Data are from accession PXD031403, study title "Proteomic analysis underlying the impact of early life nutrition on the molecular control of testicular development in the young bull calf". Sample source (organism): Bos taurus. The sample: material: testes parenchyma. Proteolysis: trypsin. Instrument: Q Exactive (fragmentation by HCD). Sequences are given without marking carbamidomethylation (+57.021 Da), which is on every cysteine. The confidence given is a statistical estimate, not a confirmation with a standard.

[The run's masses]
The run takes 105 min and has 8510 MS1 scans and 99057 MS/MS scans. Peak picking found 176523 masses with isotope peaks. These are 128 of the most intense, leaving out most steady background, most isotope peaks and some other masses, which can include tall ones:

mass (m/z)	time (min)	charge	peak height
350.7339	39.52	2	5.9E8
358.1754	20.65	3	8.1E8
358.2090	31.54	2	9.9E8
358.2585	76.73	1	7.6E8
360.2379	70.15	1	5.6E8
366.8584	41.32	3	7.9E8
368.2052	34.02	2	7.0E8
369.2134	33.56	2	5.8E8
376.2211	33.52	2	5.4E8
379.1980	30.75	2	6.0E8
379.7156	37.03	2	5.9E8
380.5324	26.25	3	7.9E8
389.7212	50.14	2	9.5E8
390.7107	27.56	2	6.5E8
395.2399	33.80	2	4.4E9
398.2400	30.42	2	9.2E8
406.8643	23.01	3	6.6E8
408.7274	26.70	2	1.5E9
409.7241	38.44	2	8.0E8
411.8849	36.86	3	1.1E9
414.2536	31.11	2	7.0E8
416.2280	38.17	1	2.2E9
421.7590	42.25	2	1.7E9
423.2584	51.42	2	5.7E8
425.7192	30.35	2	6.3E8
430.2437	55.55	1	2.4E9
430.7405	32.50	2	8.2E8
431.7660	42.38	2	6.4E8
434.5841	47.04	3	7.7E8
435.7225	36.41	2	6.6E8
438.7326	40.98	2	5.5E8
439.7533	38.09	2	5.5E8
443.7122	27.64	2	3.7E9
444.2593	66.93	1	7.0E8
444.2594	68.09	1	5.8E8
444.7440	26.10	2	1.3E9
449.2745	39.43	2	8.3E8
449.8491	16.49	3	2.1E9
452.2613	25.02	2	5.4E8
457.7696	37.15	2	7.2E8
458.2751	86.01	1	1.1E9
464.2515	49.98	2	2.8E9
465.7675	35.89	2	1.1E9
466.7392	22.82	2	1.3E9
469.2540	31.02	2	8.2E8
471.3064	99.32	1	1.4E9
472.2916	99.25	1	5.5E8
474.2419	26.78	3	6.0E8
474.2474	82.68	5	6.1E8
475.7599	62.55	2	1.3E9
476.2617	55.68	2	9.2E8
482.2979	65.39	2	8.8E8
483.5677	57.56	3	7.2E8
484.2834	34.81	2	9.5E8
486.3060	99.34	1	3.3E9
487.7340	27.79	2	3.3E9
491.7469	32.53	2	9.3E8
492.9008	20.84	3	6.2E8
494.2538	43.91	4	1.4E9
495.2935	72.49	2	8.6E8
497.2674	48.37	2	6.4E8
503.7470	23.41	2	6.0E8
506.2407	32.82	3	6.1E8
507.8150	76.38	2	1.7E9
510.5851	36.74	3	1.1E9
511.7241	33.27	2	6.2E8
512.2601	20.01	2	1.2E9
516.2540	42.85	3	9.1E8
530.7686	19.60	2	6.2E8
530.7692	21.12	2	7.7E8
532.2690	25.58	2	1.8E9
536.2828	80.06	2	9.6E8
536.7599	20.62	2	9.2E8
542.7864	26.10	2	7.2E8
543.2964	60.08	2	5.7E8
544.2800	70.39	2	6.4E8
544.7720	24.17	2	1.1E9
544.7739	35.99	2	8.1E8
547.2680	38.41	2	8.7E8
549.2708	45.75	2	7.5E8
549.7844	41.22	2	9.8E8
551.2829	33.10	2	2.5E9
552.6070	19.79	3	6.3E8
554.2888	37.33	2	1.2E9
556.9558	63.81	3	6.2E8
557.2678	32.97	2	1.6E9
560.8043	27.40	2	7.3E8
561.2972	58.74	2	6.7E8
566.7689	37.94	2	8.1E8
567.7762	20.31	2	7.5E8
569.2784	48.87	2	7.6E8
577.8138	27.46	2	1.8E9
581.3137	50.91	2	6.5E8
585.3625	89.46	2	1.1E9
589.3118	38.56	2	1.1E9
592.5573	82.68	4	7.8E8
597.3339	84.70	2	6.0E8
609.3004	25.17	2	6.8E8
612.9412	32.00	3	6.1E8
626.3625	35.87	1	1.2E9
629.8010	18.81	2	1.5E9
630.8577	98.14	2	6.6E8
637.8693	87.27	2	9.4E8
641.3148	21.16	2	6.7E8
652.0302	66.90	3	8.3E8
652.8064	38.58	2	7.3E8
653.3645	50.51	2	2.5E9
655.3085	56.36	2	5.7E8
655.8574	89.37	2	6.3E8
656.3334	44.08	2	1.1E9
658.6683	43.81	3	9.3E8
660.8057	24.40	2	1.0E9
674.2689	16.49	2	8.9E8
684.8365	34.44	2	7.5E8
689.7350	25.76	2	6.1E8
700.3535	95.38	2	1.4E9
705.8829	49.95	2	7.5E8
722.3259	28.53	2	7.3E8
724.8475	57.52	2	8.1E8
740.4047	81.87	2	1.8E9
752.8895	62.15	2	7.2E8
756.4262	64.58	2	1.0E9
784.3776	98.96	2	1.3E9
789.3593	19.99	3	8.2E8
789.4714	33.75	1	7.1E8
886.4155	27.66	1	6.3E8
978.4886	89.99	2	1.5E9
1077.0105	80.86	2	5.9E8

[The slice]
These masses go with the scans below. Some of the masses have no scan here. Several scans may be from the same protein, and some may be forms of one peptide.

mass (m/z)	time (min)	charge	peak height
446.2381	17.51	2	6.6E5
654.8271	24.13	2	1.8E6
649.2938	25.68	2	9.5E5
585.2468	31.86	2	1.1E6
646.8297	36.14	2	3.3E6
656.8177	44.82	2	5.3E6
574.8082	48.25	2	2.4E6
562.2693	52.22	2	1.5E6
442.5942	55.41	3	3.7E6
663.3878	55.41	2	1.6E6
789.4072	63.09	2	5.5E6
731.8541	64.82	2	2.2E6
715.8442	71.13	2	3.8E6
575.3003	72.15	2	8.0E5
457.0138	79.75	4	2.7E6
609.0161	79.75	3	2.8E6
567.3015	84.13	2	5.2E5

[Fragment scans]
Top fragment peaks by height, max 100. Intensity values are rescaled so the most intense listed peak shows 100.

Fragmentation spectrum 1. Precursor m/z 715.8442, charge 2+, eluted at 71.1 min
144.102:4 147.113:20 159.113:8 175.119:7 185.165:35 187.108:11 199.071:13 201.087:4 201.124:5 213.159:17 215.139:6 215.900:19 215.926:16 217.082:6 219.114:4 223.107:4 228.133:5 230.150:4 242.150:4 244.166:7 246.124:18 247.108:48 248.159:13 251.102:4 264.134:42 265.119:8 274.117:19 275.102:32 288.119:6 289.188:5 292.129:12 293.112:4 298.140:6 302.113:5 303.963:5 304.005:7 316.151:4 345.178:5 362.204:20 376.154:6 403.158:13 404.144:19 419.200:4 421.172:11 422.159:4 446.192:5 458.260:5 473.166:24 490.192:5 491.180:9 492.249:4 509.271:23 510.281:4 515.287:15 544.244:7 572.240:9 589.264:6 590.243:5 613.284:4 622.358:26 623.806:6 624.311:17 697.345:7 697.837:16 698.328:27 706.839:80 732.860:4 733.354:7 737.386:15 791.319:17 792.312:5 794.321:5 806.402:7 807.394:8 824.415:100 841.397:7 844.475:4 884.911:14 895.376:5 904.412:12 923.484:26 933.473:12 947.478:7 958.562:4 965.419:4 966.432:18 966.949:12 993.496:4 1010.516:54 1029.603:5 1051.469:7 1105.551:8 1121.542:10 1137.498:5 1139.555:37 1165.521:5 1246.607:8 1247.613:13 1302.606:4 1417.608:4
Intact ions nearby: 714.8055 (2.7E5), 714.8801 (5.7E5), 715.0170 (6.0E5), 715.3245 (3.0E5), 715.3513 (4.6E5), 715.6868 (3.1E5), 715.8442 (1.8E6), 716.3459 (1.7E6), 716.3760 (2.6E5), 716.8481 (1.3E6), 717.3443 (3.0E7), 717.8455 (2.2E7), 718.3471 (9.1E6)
Marked peaks: 147.11 y1 | 248.16 y2 | 362.20 y3 | 509.27 y4 | 622.36 y5 | 737.39 y6 | 824.42 y7 | 923.48 y8 | 1010.52 y9 | 1139.56 y10 | 292.13 b2 | 421.17 b3 | 230.15 y2-H2O | 345.18 y3-NH3 | 492.25 y4-NH3 | 806.40 y7-H2O | 807.39 y7-NH3 | 993.50 y9-NH3 | 1121.54 y10-H2O | 274.12 b2-H2O | 275.10 b2-NH3 | 403.16 b3-H2O | 404.14 b3-NH3 | 490.19 b4-H2O | 491.18 b4-NH3 | 589.26 b5-H2O | 590.24 b5-NH3 | 791.32 b7-H2O | 792.31 b7-NH3 | 904.41 b8-H2O | 1051.47 b9-H2O | 1165.52 b10-H2O | 264.13 a2 | 706.84 parent-H2O²⁺ | 159.11 internal SV-CO | 187.11 internal SV | 199.07 internal ES-H2O | 217.08 internal ES | 265.12 internal YE-CO | 293.11 internal YE | 298.14 internal ESV-H2O | 316.15 internal ESV
Interpretation: QYESVSDLFNTK (confidence 99%)
From: Nesprin-2 (SYNE2, F1MF78)

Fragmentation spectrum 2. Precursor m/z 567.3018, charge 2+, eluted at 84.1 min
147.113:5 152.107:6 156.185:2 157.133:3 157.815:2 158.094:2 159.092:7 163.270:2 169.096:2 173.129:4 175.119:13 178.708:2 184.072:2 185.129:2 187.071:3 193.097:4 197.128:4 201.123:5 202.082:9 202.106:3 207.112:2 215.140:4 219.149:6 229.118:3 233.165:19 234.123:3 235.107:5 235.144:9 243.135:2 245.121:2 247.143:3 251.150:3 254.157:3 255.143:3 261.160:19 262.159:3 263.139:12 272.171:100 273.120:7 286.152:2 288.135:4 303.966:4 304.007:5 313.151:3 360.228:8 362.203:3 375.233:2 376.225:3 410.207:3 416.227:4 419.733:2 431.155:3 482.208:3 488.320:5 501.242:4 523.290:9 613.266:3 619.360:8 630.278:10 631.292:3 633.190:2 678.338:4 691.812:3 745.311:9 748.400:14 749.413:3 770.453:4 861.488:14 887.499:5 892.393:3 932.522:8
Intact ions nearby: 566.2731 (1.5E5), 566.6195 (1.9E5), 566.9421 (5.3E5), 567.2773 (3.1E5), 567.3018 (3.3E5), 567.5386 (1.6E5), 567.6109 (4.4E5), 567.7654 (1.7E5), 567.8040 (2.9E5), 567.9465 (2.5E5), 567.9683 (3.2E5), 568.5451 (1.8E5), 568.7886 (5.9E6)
Marked peaks: 175.12 y1 | 375.23 y3 | 488.32 y4 | 619.36 y5 | 748.40 y6 | 861.49 y7 | 932.52 y8 | 202.08 b2 | 273.12 b3 | 158.09 y1-NH3 | 184.07 b2-H2O
Interpretation: NSALEMILSR (confidence 99%)
From: Nesprin-2 (SYNE2, F1MF78)
Probable second peptide in the scan: FLVYVANFDENDPR (3+, m/z 566.94): 261.16 b2 | 272.17 y2 | 360.23 b3 | 501.24 y4 | 523.29 b4 | 745.31 y6

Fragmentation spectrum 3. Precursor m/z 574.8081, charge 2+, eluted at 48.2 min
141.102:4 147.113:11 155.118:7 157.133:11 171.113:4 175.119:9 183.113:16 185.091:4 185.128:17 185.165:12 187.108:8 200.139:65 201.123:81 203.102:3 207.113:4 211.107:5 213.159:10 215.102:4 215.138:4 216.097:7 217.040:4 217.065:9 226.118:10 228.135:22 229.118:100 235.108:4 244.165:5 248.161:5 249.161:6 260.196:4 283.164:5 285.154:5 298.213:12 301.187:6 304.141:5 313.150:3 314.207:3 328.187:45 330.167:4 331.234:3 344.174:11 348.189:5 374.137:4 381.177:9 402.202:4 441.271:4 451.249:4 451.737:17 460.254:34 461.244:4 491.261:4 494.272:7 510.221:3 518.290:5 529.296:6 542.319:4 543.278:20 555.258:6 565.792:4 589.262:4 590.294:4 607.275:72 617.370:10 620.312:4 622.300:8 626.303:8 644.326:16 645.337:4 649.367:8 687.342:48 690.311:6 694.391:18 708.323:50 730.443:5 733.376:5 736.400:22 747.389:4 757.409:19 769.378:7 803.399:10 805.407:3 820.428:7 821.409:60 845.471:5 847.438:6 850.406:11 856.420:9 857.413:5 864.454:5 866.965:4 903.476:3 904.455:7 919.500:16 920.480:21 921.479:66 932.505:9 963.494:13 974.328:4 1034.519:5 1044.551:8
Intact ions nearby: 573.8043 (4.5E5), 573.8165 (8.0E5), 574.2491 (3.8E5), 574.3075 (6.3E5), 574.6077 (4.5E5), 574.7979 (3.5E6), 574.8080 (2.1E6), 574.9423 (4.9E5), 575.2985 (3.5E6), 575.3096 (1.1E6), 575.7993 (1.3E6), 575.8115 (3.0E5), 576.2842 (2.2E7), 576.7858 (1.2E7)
Marked peaks: 147.11 y1 | 260.20 y2 | 331.23 y3 | 649.37 y6 | 736.40 y7 | 864.45 y8 | 921.48 y9 | 461.24 y9²⁺ | 228.14 b2 | 285.15 b3 | 314.21 y3-NH3 | 847.44 y8-NH3 | 903.48 y9-H2O | 904.46 y9-NH3 | 211.11 b2-NH3 | 200.14 a2
Interpretation: NLGQSGNFALK (confidence 99%)
From: Nesprin-2 (SYNE2, F1MF78)

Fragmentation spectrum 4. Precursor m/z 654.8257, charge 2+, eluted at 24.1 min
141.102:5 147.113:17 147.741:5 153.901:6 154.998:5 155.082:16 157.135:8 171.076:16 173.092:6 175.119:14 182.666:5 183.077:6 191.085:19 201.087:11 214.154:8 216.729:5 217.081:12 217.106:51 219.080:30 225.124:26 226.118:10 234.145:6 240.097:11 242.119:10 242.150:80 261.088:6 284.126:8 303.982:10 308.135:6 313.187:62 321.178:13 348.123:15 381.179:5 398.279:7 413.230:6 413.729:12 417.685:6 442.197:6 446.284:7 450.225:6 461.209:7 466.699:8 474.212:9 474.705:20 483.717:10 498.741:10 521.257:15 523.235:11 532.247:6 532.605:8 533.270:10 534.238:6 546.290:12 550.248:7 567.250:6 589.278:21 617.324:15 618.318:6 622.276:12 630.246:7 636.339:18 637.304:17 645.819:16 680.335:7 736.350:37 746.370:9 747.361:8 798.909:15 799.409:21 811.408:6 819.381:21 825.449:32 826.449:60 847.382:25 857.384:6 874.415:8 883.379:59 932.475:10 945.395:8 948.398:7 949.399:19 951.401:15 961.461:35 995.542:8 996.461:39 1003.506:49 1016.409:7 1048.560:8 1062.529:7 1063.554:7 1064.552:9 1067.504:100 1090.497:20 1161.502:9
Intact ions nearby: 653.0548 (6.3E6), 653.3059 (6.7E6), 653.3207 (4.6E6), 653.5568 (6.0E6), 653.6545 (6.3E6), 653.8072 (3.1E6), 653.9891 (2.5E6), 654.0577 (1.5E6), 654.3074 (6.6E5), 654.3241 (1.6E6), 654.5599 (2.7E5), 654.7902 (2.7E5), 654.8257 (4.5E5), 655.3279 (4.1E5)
Marked peaks: 147.11 y1 | 234.15 y2 | 321.18 y3 | 450.23 y4 | 521.26 y5 | 736.35 y7 | 883.38 y8 | 442.20 y8²⁺ | 996.46 y9 | 498.74 y9²⁺ | 1067.50 y10 | 242.15 b2 | 313.19 b3 | 819.38 y8-CH4SO | 932.48 y9-CH4SO | 1003.51 y10-CH4SO | 589.28 y11-H2O²⁺ | 225.12 b2-NH3 | 214.15 a2 | 645.82 parent-H2O²⁺
Interpretation: IQAIM[Oxidation]SQAESSK (confidence 99%)
From: Nesprin-2 (SYNE2, F1MF78)
Probable second peptide in the scan: M[Oxidation]AESQEAELER (2+, m/z 654.79): 175.12 y1 | 219.08 b2 | 348.12 b3 | 546.29 y4 | 617.32 y5 | 746.37 y6 | 961.46 y8 | 1090.50 y9

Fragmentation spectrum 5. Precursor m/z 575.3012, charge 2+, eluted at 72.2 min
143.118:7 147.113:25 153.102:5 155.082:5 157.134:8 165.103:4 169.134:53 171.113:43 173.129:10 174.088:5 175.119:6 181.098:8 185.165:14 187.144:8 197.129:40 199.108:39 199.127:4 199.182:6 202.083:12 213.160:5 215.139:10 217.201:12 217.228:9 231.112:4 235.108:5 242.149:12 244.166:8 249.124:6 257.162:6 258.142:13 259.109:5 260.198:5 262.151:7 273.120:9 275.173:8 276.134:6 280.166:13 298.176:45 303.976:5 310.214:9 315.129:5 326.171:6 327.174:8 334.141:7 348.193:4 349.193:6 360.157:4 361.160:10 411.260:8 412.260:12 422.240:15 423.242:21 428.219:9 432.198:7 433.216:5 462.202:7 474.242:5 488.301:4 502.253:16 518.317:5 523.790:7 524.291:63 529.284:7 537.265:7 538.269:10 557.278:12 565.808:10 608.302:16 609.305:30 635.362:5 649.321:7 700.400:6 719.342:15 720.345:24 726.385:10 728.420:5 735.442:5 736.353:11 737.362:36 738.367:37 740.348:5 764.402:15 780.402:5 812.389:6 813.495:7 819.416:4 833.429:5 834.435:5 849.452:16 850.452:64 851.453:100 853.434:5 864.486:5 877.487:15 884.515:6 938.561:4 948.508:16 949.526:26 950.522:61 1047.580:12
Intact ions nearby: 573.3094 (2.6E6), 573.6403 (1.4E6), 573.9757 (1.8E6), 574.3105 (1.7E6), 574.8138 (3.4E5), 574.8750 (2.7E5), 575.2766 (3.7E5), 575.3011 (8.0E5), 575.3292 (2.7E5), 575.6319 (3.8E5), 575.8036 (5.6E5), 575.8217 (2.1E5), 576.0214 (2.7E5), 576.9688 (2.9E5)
Relative to scan 2, the neutral mass is about 16.00 Da heavier. Shared peaks include scan 2's b2, b3 and y1. Moved by the same mass: that scan's y5 to 635.36, y6 to 764.40, y7 to 877.49, y8 to 948.51.
Marked peaks: 175.12 y1 | 262.15 y2 | 635.36 y5 | 764.40 y6 | 877.49 y7 | 948.51 y8 | 202.08 b2 | 273.12 b3 | 700.40 y6-CH4SO | 174.09 a2
Interpretation: NSALEM[Oxidation]ILSR (confidence 90%)
From: Nesprin-2 (SYNE2, F1MF78)

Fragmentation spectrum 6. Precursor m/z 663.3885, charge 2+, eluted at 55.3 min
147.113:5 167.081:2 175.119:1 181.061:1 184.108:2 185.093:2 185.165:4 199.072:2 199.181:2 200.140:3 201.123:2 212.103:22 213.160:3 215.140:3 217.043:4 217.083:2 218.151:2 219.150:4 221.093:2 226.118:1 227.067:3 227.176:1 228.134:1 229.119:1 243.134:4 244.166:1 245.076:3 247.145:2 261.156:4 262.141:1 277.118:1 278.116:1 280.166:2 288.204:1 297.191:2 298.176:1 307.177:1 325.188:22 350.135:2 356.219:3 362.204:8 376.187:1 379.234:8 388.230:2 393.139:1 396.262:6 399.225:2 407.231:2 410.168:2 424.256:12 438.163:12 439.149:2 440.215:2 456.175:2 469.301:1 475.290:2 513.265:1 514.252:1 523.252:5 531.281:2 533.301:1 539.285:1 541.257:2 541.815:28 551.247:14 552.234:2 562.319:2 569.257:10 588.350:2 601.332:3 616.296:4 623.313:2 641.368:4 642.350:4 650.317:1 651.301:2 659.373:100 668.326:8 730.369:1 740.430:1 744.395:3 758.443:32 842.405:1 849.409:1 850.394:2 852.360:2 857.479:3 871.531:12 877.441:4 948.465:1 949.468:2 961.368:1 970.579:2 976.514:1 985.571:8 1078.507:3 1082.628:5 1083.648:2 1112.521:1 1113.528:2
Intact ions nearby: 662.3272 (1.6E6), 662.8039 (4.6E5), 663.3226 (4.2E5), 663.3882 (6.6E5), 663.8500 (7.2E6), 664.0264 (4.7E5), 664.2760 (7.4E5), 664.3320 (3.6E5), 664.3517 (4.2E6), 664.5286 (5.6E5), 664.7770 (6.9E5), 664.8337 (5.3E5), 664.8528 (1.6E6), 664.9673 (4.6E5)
Marked peaks: 147.11 y1 | 218.15 y2 | 616.30 y6 | 744.40 y7 | 857.48 y8 | 1083.65 y10 | 243.13 b2 | 356.22 b3 | 469.30 b4 | 200.14 y2-H2O | 201.12 y2-NH3 | 215.14 a2
Interpretation: EIILLKPEGDAK (confidence 90%)
From: Nesprin-2 (SYNE2, F1MF78)
Probable second peptide in the scan: EDPNLVPSITNK (2+, m/z 663.85): 245.08 b2 | 261.16 y2 | 362.20 y3 | 456.18 b4 | 475.29 y4 | 562.32 y5 | 569.26 b5 | 659.37 y6 | 668.33 b6 | 758.44 y7 | 871.53 y8 | 985.57 y9 | 1082.63 y10

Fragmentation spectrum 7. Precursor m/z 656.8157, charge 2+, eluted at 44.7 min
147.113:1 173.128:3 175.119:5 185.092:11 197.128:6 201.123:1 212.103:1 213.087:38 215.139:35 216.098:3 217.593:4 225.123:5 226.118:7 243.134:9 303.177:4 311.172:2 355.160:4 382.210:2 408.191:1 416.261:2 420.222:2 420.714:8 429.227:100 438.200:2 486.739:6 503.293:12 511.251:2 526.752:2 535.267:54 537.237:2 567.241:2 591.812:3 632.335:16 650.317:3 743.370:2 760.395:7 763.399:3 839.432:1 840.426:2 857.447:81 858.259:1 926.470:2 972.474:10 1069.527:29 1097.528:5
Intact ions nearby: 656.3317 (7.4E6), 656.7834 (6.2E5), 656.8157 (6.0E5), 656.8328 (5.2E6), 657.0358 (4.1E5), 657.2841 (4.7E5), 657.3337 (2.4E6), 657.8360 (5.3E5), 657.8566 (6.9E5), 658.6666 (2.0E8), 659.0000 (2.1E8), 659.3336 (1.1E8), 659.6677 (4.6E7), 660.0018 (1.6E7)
Marked peaks: 147.11 y1 | 408.19 y3 | 537.24 y4 | 650.32 y5 | 763.40 y6 | 926.47 y7 | 1097.53 y9 | 216.10 b2
Interpretation: SQGNYLLECTK (confidence 90%)
From: Nesprin-2 (SYNE2, F1MF78)
Probable second peptide in the scan: ELPDPQESIQR (2+, m/z 656.33): 175.12 y1 | 243.13 b2 | 303.18 y2 | 416.26 y3 | 503.29 y4 | 632.34 y5 | 760.40 y6 | 857.45 y7 | 972.47 y8 | 1069.53 y9

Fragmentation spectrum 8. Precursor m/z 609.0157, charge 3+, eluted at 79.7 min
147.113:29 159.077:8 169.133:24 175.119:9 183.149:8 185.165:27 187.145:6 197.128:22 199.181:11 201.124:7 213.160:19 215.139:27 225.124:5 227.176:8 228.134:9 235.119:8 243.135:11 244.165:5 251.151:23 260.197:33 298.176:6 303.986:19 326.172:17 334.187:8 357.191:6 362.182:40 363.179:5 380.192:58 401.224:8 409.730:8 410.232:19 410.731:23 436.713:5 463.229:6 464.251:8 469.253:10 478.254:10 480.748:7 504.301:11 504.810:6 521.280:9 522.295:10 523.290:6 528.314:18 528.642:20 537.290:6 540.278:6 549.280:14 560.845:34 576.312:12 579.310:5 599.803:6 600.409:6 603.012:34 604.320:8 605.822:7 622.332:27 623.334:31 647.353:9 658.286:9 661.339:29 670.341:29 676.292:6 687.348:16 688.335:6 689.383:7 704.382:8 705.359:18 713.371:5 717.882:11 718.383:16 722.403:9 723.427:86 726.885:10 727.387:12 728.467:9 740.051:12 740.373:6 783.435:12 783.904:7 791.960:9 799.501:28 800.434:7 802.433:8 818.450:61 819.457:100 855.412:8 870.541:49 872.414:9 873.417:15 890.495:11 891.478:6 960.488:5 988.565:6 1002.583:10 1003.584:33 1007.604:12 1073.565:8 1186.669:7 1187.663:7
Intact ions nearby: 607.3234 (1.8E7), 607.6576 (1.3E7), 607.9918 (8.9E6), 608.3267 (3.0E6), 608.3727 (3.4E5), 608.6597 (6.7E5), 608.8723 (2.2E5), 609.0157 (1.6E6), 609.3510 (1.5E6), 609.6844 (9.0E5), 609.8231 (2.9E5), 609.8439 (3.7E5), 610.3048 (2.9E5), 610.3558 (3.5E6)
Marked peaks: 147.11 y1 | 260.20 y2 | 187.15 y3²⁺ | 600.41 y5 | 728.47 y6 | 799.50 y7 | 870.54 y8 | 1007.60 y9 | 504.30 y9²⁺ | 560.85 y10²⁺ | 723.43 y13²⁺ | 791.96 y14²⁺ | 243.14 b2 | 380.19 b3 | 705.36 b6 | 818.45 b7 | 409.73 b7²⁺ | 478.25 b8²⁺ | 670.34 b12²⁺ | 726.89 b13²⁺ | 783.44 b14²⁺ | 225.12 b2-H2O | 362.18 b3-H2O | 687.35 b6-H2O | 800.43 b7-H2O | 469.25 b8-H2O²⁺ | 540.28 b10-H2O²⁺ | 604.32 b11-H2O²⁺ | 661.34 b12-H2O²⁺ | 717.88 b13-H2O²⁺ | 215.14 a2 | 603.01 parent-H2O³⁺ | 199.18 internal II-CO | 227.18 internal II | 228.13 internal NI | 235.12 internal HP | 251.15 internal LH | 326.17 internal PLD | 463.23 internal HPLD | 576.31 internal PLDLH | 647.35 internal PLDLHA | 718.38 b13-H2O²⁺ isotope | 727.39 b13²⁺ isotope
Interpretation: ELHPLDLHAAQNIILK (confidence 99%)
From: Nesprin-2 (SYNE2, F1MF78)

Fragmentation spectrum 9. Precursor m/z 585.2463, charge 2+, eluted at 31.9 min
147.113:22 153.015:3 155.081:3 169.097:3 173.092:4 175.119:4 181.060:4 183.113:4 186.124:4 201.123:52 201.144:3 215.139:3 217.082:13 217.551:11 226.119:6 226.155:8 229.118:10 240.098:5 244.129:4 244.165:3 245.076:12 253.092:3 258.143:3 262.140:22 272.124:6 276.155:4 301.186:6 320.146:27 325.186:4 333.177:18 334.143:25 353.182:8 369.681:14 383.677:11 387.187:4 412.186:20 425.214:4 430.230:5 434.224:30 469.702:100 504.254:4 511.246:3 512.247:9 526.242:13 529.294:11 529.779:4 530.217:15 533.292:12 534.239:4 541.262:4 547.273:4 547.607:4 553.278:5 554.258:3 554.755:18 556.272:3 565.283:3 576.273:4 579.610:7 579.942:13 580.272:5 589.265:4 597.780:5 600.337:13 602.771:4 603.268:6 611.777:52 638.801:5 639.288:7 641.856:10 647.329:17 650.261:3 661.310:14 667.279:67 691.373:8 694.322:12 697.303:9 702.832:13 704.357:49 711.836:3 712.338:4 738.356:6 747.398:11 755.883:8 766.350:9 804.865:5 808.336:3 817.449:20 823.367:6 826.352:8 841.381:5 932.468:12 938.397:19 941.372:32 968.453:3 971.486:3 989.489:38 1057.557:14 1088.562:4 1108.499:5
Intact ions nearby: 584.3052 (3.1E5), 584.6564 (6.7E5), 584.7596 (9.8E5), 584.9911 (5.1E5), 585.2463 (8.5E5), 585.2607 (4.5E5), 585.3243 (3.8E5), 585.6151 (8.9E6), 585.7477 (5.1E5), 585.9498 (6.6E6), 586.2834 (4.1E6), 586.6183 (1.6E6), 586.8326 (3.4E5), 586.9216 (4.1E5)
Marked peaks: 147.11 y1 | 276.16 y2 | 534.24 y4 | 697.30 y5 | 826.35 y6 | 941.37 y7 | 229.12 b2 | 258.14 y2-H2O | 387.19 y3-H2O | 808.34 y6-H2O | 201.12 a2
Interpretation: DLDEYEEEK (confidence 90%)
From: Nesprin-2 (SYNE2, F1MF78)
Probable second peptide in the scan: DEERHVGDLGNVTADK (3+, m/z 585.61): 245.08 b2 | 262.14 y2 | 333.18 y3 | 434.22 y4 | 530.22 b4 | 533.29 y5 | 667.28 b5 | 704.36 y7 | 766.35 b6 | 823.37 b7 | 932.47 y9 | 938.40 b8 | 989.49 y10 | 1088.56 y11 | 1108.50 b10

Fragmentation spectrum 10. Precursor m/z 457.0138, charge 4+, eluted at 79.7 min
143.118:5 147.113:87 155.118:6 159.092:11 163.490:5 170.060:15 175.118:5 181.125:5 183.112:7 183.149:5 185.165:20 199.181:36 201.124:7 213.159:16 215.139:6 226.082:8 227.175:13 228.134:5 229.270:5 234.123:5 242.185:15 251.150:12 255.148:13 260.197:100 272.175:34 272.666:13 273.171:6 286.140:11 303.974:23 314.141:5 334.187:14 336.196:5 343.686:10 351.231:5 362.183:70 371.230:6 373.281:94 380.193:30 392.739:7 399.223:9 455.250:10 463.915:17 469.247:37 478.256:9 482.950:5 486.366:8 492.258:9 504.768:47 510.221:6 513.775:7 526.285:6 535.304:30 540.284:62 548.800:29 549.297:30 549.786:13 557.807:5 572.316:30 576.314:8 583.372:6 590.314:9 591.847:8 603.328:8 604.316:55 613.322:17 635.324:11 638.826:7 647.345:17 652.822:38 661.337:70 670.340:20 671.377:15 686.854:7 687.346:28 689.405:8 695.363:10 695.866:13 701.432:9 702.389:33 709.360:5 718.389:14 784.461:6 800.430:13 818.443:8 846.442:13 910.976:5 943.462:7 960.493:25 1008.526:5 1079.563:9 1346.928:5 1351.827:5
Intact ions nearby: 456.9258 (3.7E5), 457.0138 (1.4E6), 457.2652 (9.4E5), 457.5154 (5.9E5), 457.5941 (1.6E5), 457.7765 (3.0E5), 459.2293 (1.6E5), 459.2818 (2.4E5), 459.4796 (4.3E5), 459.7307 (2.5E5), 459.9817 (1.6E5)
Same neutral mass as scan 8, in a different charge state and at about the same time. Recurring here: that scan's b3, b7, b8²⁺, b12²⁺, y1 and y2.
Marked peaks: 147.11 y1 | 260.20 y2 | 373.28 y3 | 486.37 y4 | 380.19 b3 | 818.44 b7 | 478.26 b8²⁺ | 513.78 b9²⁺ | 549.30 b10²⁺ | 613.32 b11²⁺ | 670.34 b12²⁺ | 242.19 y2-H2O | 362.18 b3-H2O | 572.32 b5-H2O | 687.35 b6-H2O | 800.43 b7-H2O | 469.25 b8-H2O²⁺ | 1008.53 b9-H2O | 504.77 b9-H2O²⁺ | 1079.56 b10-H2O | 540.28 b10-H2O²⁺ | 604.32 b11-H2O²⁺ | 661.34 b12-H2O²⁺ | 215.14 a2 | 199.18 internal II-CO | 227.18 internal II | 228.13 internal NI | 251.15 internal LH | 576.31 internal PLDLH
Interpretation: ELHPLDLHAAQNIILK (confidence 99%)
From: Nesprin-2 (SYNE2, F1MF78)

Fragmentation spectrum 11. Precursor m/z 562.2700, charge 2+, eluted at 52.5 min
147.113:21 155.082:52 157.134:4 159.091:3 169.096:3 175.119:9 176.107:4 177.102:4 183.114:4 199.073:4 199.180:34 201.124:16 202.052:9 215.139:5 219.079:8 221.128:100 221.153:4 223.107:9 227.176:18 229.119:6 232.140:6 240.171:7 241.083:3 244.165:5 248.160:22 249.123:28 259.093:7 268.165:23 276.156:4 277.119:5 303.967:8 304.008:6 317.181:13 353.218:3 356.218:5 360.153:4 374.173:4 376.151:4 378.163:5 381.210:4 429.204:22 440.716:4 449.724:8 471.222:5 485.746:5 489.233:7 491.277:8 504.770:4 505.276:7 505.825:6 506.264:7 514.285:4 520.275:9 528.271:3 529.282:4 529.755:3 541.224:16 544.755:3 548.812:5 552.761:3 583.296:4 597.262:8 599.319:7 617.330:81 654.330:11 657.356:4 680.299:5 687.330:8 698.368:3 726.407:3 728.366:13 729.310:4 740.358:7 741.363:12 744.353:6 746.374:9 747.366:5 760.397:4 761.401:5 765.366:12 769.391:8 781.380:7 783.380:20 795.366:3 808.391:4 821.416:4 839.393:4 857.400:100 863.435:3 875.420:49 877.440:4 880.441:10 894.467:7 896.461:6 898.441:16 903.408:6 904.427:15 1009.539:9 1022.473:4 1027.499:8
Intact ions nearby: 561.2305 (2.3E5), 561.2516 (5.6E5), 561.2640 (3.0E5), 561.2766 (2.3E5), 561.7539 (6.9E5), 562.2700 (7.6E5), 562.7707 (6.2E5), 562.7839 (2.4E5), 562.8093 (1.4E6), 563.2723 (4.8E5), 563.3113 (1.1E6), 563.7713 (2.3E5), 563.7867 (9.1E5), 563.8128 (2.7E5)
Marked peaks: 147.11 y1 | 276.16 y2 | 520.28 y4 | 617.33 y5 | 746.37 y6 | 875.42 y7 | 1022.47 y8 | 249.12 b2 | 378.16 b3 | 599.32 y5-H2O | 728.37 y6-H2O | 857.40 y7-H2O | 429.20 y7-H2O²⁺ | 360.15 b3-H2O | 221.13 a2 | 241.08 internal EE-H2O | 259.09 internal EE | 277.12 internal FE | 374.17 internal PFE | 471.22 internal EPPF
Interpretation: TFEEPPFEK (confidence 99%)
From: Nesprin-2 (SYNE2, F1MF78)

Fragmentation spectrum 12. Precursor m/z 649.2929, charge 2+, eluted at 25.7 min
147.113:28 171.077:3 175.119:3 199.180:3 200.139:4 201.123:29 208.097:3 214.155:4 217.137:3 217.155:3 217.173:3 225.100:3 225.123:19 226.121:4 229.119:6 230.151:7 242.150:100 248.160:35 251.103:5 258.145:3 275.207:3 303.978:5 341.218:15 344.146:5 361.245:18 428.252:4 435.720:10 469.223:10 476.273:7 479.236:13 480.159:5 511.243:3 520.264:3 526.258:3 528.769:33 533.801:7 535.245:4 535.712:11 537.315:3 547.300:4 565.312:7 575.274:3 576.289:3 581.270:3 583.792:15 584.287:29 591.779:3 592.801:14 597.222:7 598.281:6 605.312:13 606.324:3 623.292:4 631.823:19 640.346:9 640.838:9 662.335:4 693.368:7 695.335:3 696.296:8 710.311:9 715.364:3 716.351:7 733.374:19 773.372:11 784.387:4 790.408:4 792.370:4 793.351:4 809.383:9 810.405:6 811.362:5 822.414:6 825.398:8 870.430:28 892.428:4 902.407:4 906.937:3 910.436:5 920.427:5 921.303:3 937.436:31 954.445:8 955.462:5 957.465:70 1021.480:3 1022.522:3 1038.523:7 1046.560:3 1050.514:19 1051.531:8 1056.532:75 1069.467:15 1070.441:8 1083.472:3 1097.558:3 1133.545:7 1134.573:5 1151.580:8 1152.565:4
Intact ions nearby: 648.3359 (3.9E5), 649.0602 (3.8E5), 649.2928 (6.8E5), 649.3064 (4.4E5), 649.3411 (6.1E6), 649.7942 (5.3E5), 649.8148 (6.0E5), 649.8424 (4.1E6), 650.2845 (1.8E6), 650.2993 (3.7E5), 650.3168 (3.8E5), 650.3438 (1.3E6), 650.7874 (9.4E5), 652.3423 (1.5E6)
Against scan 9, the neutral mass is about 128.09 Da heavier. Shared peaks include scan 9's b2 and y1. Shifted by that mass: scan 9's y4 to 662.34 (y5 here), y5 to 825.40 (y6 here), y6 to 954.45 (y7 here), y7 to 1069.47 (y8 here).
Marked peaks: 147.11 y1 | 275.21 y2 | 662.34 y5 | 825.40 y6 | 954.45 y7 | 1069.47 y8 | 591.78 y9²⁺ | 229.12 b2 | 344.15 b3 | 201.12 a2
Interpretation: DLDEYEEEKK (confidence 90%)
From: Nesprin-2 (SYNE2, F1MF78)
Probable second peptide in the scan: LQVSHQEDITK (2+, m/z 649.34): 242.15 b2 | 248.16 y2 | 341.22 b3 | 361.25 y3 | 428.25 b4 | 476.27 y4 | 565.31 b5 | 605.31 y5 | 693.37 b6 | 733.37 y6 | 822.41 b7 | 870.43 y7 | 937.44 b8 | 957.47 y8 | 1050.51 b9 | 1056.53 y9

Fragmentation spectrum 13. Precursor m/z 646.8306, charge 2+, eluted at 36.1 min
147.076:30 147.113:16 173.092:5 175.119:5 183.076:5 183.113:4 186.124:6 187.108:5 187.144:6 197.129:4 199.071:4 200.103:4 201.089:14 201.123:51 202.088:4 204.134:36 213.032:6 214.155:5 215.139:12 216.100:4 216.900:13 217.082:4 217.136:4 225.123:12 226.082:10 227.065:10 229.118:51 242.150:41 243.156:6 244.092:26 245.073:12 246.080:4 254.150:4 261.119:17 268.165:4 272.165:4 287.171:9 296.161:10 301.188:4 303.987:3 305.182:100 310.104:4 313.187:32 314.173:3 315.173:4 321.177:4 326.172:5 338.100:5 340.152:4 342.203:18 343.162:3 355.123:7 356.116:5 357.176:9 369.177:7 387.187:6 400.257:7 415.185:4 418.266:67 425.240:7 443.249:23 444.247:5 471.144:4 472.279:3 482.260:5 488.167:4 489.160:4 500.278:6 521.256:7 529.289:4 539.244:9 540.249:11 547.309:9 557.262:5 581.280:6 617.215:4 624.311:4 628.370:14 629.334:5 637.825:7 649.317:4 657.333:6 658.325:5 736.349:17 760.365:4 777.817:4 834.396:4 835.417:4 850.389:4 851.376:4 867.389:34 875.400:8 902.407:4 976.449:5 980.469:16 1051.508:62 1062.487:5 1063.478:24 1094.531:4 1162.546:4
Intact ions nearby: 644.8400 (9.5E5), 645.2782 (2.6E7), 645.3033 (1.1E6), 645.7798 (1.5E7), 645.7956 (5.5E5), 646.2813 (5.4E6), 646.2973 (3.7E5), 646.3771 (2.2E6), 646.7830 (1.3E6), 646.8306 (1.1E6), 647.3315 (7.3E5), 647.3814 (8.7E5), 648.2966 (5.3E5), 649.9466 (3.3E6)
Against scan 4, the neutral mass is about 15.99 Da lighter. Shared peaks include scan 4's b2, b3, y1, y3, y5 and y7. Moved by the same mass: that scan's y8 to 867.39, y9 to 980.47, y10 to 1051.51.
Marked peaks: 147.11 y1 | 321.18 y3 | 521.26 y5 | 649.32 y6 | 736.35 y7 | 867.39 y8 | 980.47 y9 | 1051.51 y10 | 242.15 b2 | 313.19 b3 | 1162.55 y11-NH3 | 581.28 y11-H2O²⁺ | 225.12 b2-NH3 | 296.16 b3-NH3 | 214.16 a2 | 637.83 parent-H2O²⁺
Interpretation: IQAIMSQAESSK (confidence 99%)
From: Nesprin-2 (SYNE2, F1MF78)

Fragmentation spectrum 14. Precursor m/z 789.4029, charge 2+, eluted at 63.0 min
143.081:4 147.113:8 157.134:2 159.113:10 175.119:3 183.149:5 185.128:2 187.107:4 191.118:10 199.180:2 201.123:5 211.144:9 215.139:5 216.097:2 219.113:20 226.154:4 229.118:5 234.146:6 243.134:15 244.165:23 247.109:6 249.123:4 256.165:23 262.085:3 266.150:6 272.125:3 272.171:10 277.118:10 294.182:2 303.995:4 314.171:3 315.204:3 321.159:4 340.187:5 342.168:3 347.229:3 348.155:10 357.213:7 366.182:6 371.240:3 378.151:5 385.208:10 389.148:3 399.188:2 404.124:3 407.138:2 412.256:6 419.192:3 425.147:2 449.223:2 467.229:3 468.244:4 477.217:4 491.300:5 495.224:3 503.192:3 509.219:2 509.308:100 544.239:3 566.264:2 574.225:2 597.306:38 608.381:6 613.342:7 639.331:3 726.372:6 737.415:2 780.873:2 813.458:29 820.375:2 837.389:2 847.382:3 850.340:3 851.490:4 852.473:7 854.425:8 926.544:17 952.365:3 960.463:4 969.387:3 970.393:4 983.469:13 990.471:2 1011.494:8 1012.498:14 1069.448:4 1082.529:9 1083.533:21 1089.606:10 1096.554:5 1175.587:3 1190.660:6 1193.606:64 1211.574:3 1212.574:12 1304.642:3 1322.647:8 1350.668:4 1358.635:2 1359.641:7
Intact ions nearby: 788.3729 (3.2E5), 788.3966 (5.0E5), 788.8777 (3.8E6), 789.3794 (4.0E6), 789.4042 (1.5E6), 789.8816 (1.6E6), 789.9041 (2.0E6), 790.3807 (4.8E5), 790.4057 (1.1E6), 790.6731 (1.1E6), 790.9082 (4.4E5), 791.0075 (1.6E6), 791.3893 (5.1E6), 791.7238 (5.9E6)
Marked peaks: 147.11 y1 | 234.15 y2 | 347.23 y3 | 639.33 y5 | 726.37 y6 | 854.43 y7 | 983.47 y8 | 1096.55 y9 | 1193.61 y10 | 597.31 y10²⁺ | 1322.65 y11 | 143.08 b2 | 256.17 b3 | 385.21 b4 | 1175.59 y10-H2O | 1304.64 y11-H2O | 357.21 a4 | 314.17 internal AIE | 340.19 internal IEP | 468.24 internal PLEQ
Interpretation: AAIEPLEQSEYLSK (confidence 90%)
From: Nesprin-2 (SYNE2, F1MF78)

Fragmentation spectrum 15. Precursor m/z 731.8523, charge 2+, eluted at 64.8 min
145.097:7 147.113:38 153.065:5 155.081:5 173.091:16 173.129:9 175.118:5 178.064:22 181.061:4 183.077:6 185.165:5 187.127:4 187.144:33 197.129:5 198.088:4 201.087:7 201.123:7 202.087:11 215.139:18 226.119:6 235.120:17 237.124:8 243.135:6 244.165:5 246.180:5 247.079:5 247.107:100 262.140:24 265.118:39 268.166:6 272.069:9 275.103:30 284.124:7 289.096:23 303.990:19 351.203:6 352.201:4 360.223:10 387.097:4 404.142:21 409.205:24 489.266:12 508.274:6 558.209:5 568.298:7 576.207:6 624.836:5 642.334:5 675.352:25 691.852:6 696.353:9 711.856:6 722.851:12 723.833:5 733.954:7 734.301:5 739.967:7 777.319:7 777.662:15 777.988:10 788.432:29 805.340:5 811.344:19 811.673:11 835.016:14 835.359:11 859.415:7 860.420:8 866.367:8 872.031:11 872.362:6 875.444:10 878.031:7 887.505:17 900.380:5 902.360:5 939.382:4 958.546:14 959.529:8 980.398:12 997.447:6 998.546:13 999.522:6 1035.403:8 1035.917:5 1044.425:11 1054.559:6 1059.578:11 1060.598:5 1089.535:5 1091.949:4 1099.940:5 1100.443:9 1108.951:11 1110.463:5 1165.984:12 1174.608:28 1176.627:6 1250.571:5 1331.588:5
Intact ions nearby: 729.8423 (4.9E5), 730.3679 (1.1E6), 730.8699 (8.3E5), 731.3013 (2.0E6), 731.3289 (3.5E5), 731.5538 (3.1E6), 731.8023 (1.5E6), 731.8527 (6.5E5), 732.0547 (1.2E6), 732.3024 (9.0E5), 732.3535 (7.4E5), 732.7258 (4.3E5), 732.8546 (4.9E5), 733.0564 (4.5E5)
Marked peaks: 147.11 y1 | 246.18 y2 | 360.22 y3 | 489.27 y4 | 675.35 y5 | 788.43 y6 | 887.51 y7 | 958.55 y8 | 1059.58 y9 | 1174.61 y10 | 289.10 b2 | 576.21 b5 | 272.07 b2-NH3 | 387.10 b3-NH3 | 722.85 parent-H2O²⁺
Interpretation: CQDTAVLWENVK (confidence 99%)
From: Nesprin-2 (SYNE2, F1MF78)

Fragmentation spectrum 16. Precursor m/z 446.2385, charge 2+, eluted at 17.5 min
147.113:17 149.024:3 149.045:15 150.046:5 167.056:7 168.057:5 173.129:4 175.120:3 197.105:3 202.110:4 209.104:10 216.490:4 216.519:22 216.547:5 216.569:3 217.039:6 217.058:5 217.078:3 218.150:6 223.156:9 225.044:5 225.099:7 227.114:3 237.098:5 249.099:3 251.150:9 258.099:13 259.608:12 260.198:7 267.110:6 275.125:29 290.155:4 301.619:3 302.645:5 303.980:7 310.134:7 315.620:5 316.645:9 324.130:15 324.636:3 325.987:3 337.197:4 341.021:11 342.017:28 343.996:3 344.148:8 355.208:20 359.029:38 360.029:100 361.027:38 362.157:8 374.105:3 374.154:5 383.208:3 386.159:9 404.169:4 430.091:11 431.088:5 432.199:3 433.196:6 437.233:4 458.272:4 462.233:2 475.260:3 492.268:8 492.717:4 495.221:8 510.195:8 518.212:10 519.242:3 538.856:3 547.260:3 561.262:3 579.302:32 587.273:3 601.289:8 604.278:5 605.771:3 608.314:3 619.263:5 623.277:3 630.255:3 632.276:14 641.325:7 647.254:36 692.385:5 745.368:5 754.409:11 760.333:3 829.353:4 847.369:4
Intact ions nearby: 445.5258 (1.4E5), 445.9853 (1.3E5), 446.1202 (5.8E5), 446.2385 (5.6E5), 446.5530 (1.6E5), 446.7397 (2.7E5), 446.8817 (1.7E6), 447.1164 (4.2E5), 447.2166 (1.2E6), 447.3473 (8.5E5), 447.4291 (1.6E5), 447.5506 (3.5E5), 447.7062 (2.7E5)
Marked peaks: 147.11 y1 | 260.20 y2 | 641.33 y5 | 754.41 y6 | 251.15 b2 | 495.22 b4 | 632.28 b5 | 316.65 b5²⁺ | 745.37 b6 | 223.16 a2 | 437.23 parent-H2O²⁺
Interpretation: HLDEHLK (confidence 90%)
From: Nesprin-2 (SYNE2, F1MF78)

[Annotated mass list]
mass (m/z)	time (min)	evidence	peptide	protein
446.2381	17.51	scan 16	HLDEHLK	SYNE2
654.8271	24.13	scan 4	IQAIM[Oxidation]SQAESSK	SYNE2
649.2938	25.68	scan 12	DLDEYEEEKK	SYNE2
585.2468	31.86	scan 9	DLDEYEEEK	SYNE2
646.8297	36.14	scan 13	IQAIMSQAESSK	SYNE2
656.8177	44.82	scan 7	SQGNYLLECTK	SYNE2
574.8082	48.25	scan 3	NLGQSGNFALK	SYNE2
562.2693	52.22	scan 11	TFEEPPFEK	SYNE2
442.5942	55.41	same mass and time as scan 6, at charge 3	EIILLKPEGDAK	SYNE2
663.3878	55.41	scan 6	EIILLKPEGDAK	SYNE2
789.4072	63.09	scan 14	AAIEPLEQSEYLSK	SYNE2
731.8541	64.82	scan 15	CQDTAVLWENVK	SYNE2
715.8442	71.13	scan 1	QYESVSDLFNTK	SYNE2
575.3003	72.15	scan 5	NSALEM[Oxidation]ILSR	SYNE2
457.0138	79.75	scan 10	ELHPLDLHAAQNIILK	SYNE2
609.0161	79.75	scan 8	ELHPLDLHAAQNIILK	SYNE2
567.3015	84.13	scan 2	NSALEMILSR	SYNE2

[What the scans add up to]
- Scans 1, 2, 3, 4, 5, 6, 7, 8, 9, 10, 11, 12, 13, 14, 15 and 16: 13 peptides of Nesprin-2 (SYNE2, F1MF78). These scans cover residues 1284-1310, 1383-1389, 1482-1491, 1515-1526, 1616-1624, 1823-1834, 2091-2114, 2210-2220, 2414-2423 and 2476-2489 of its 6920 residues.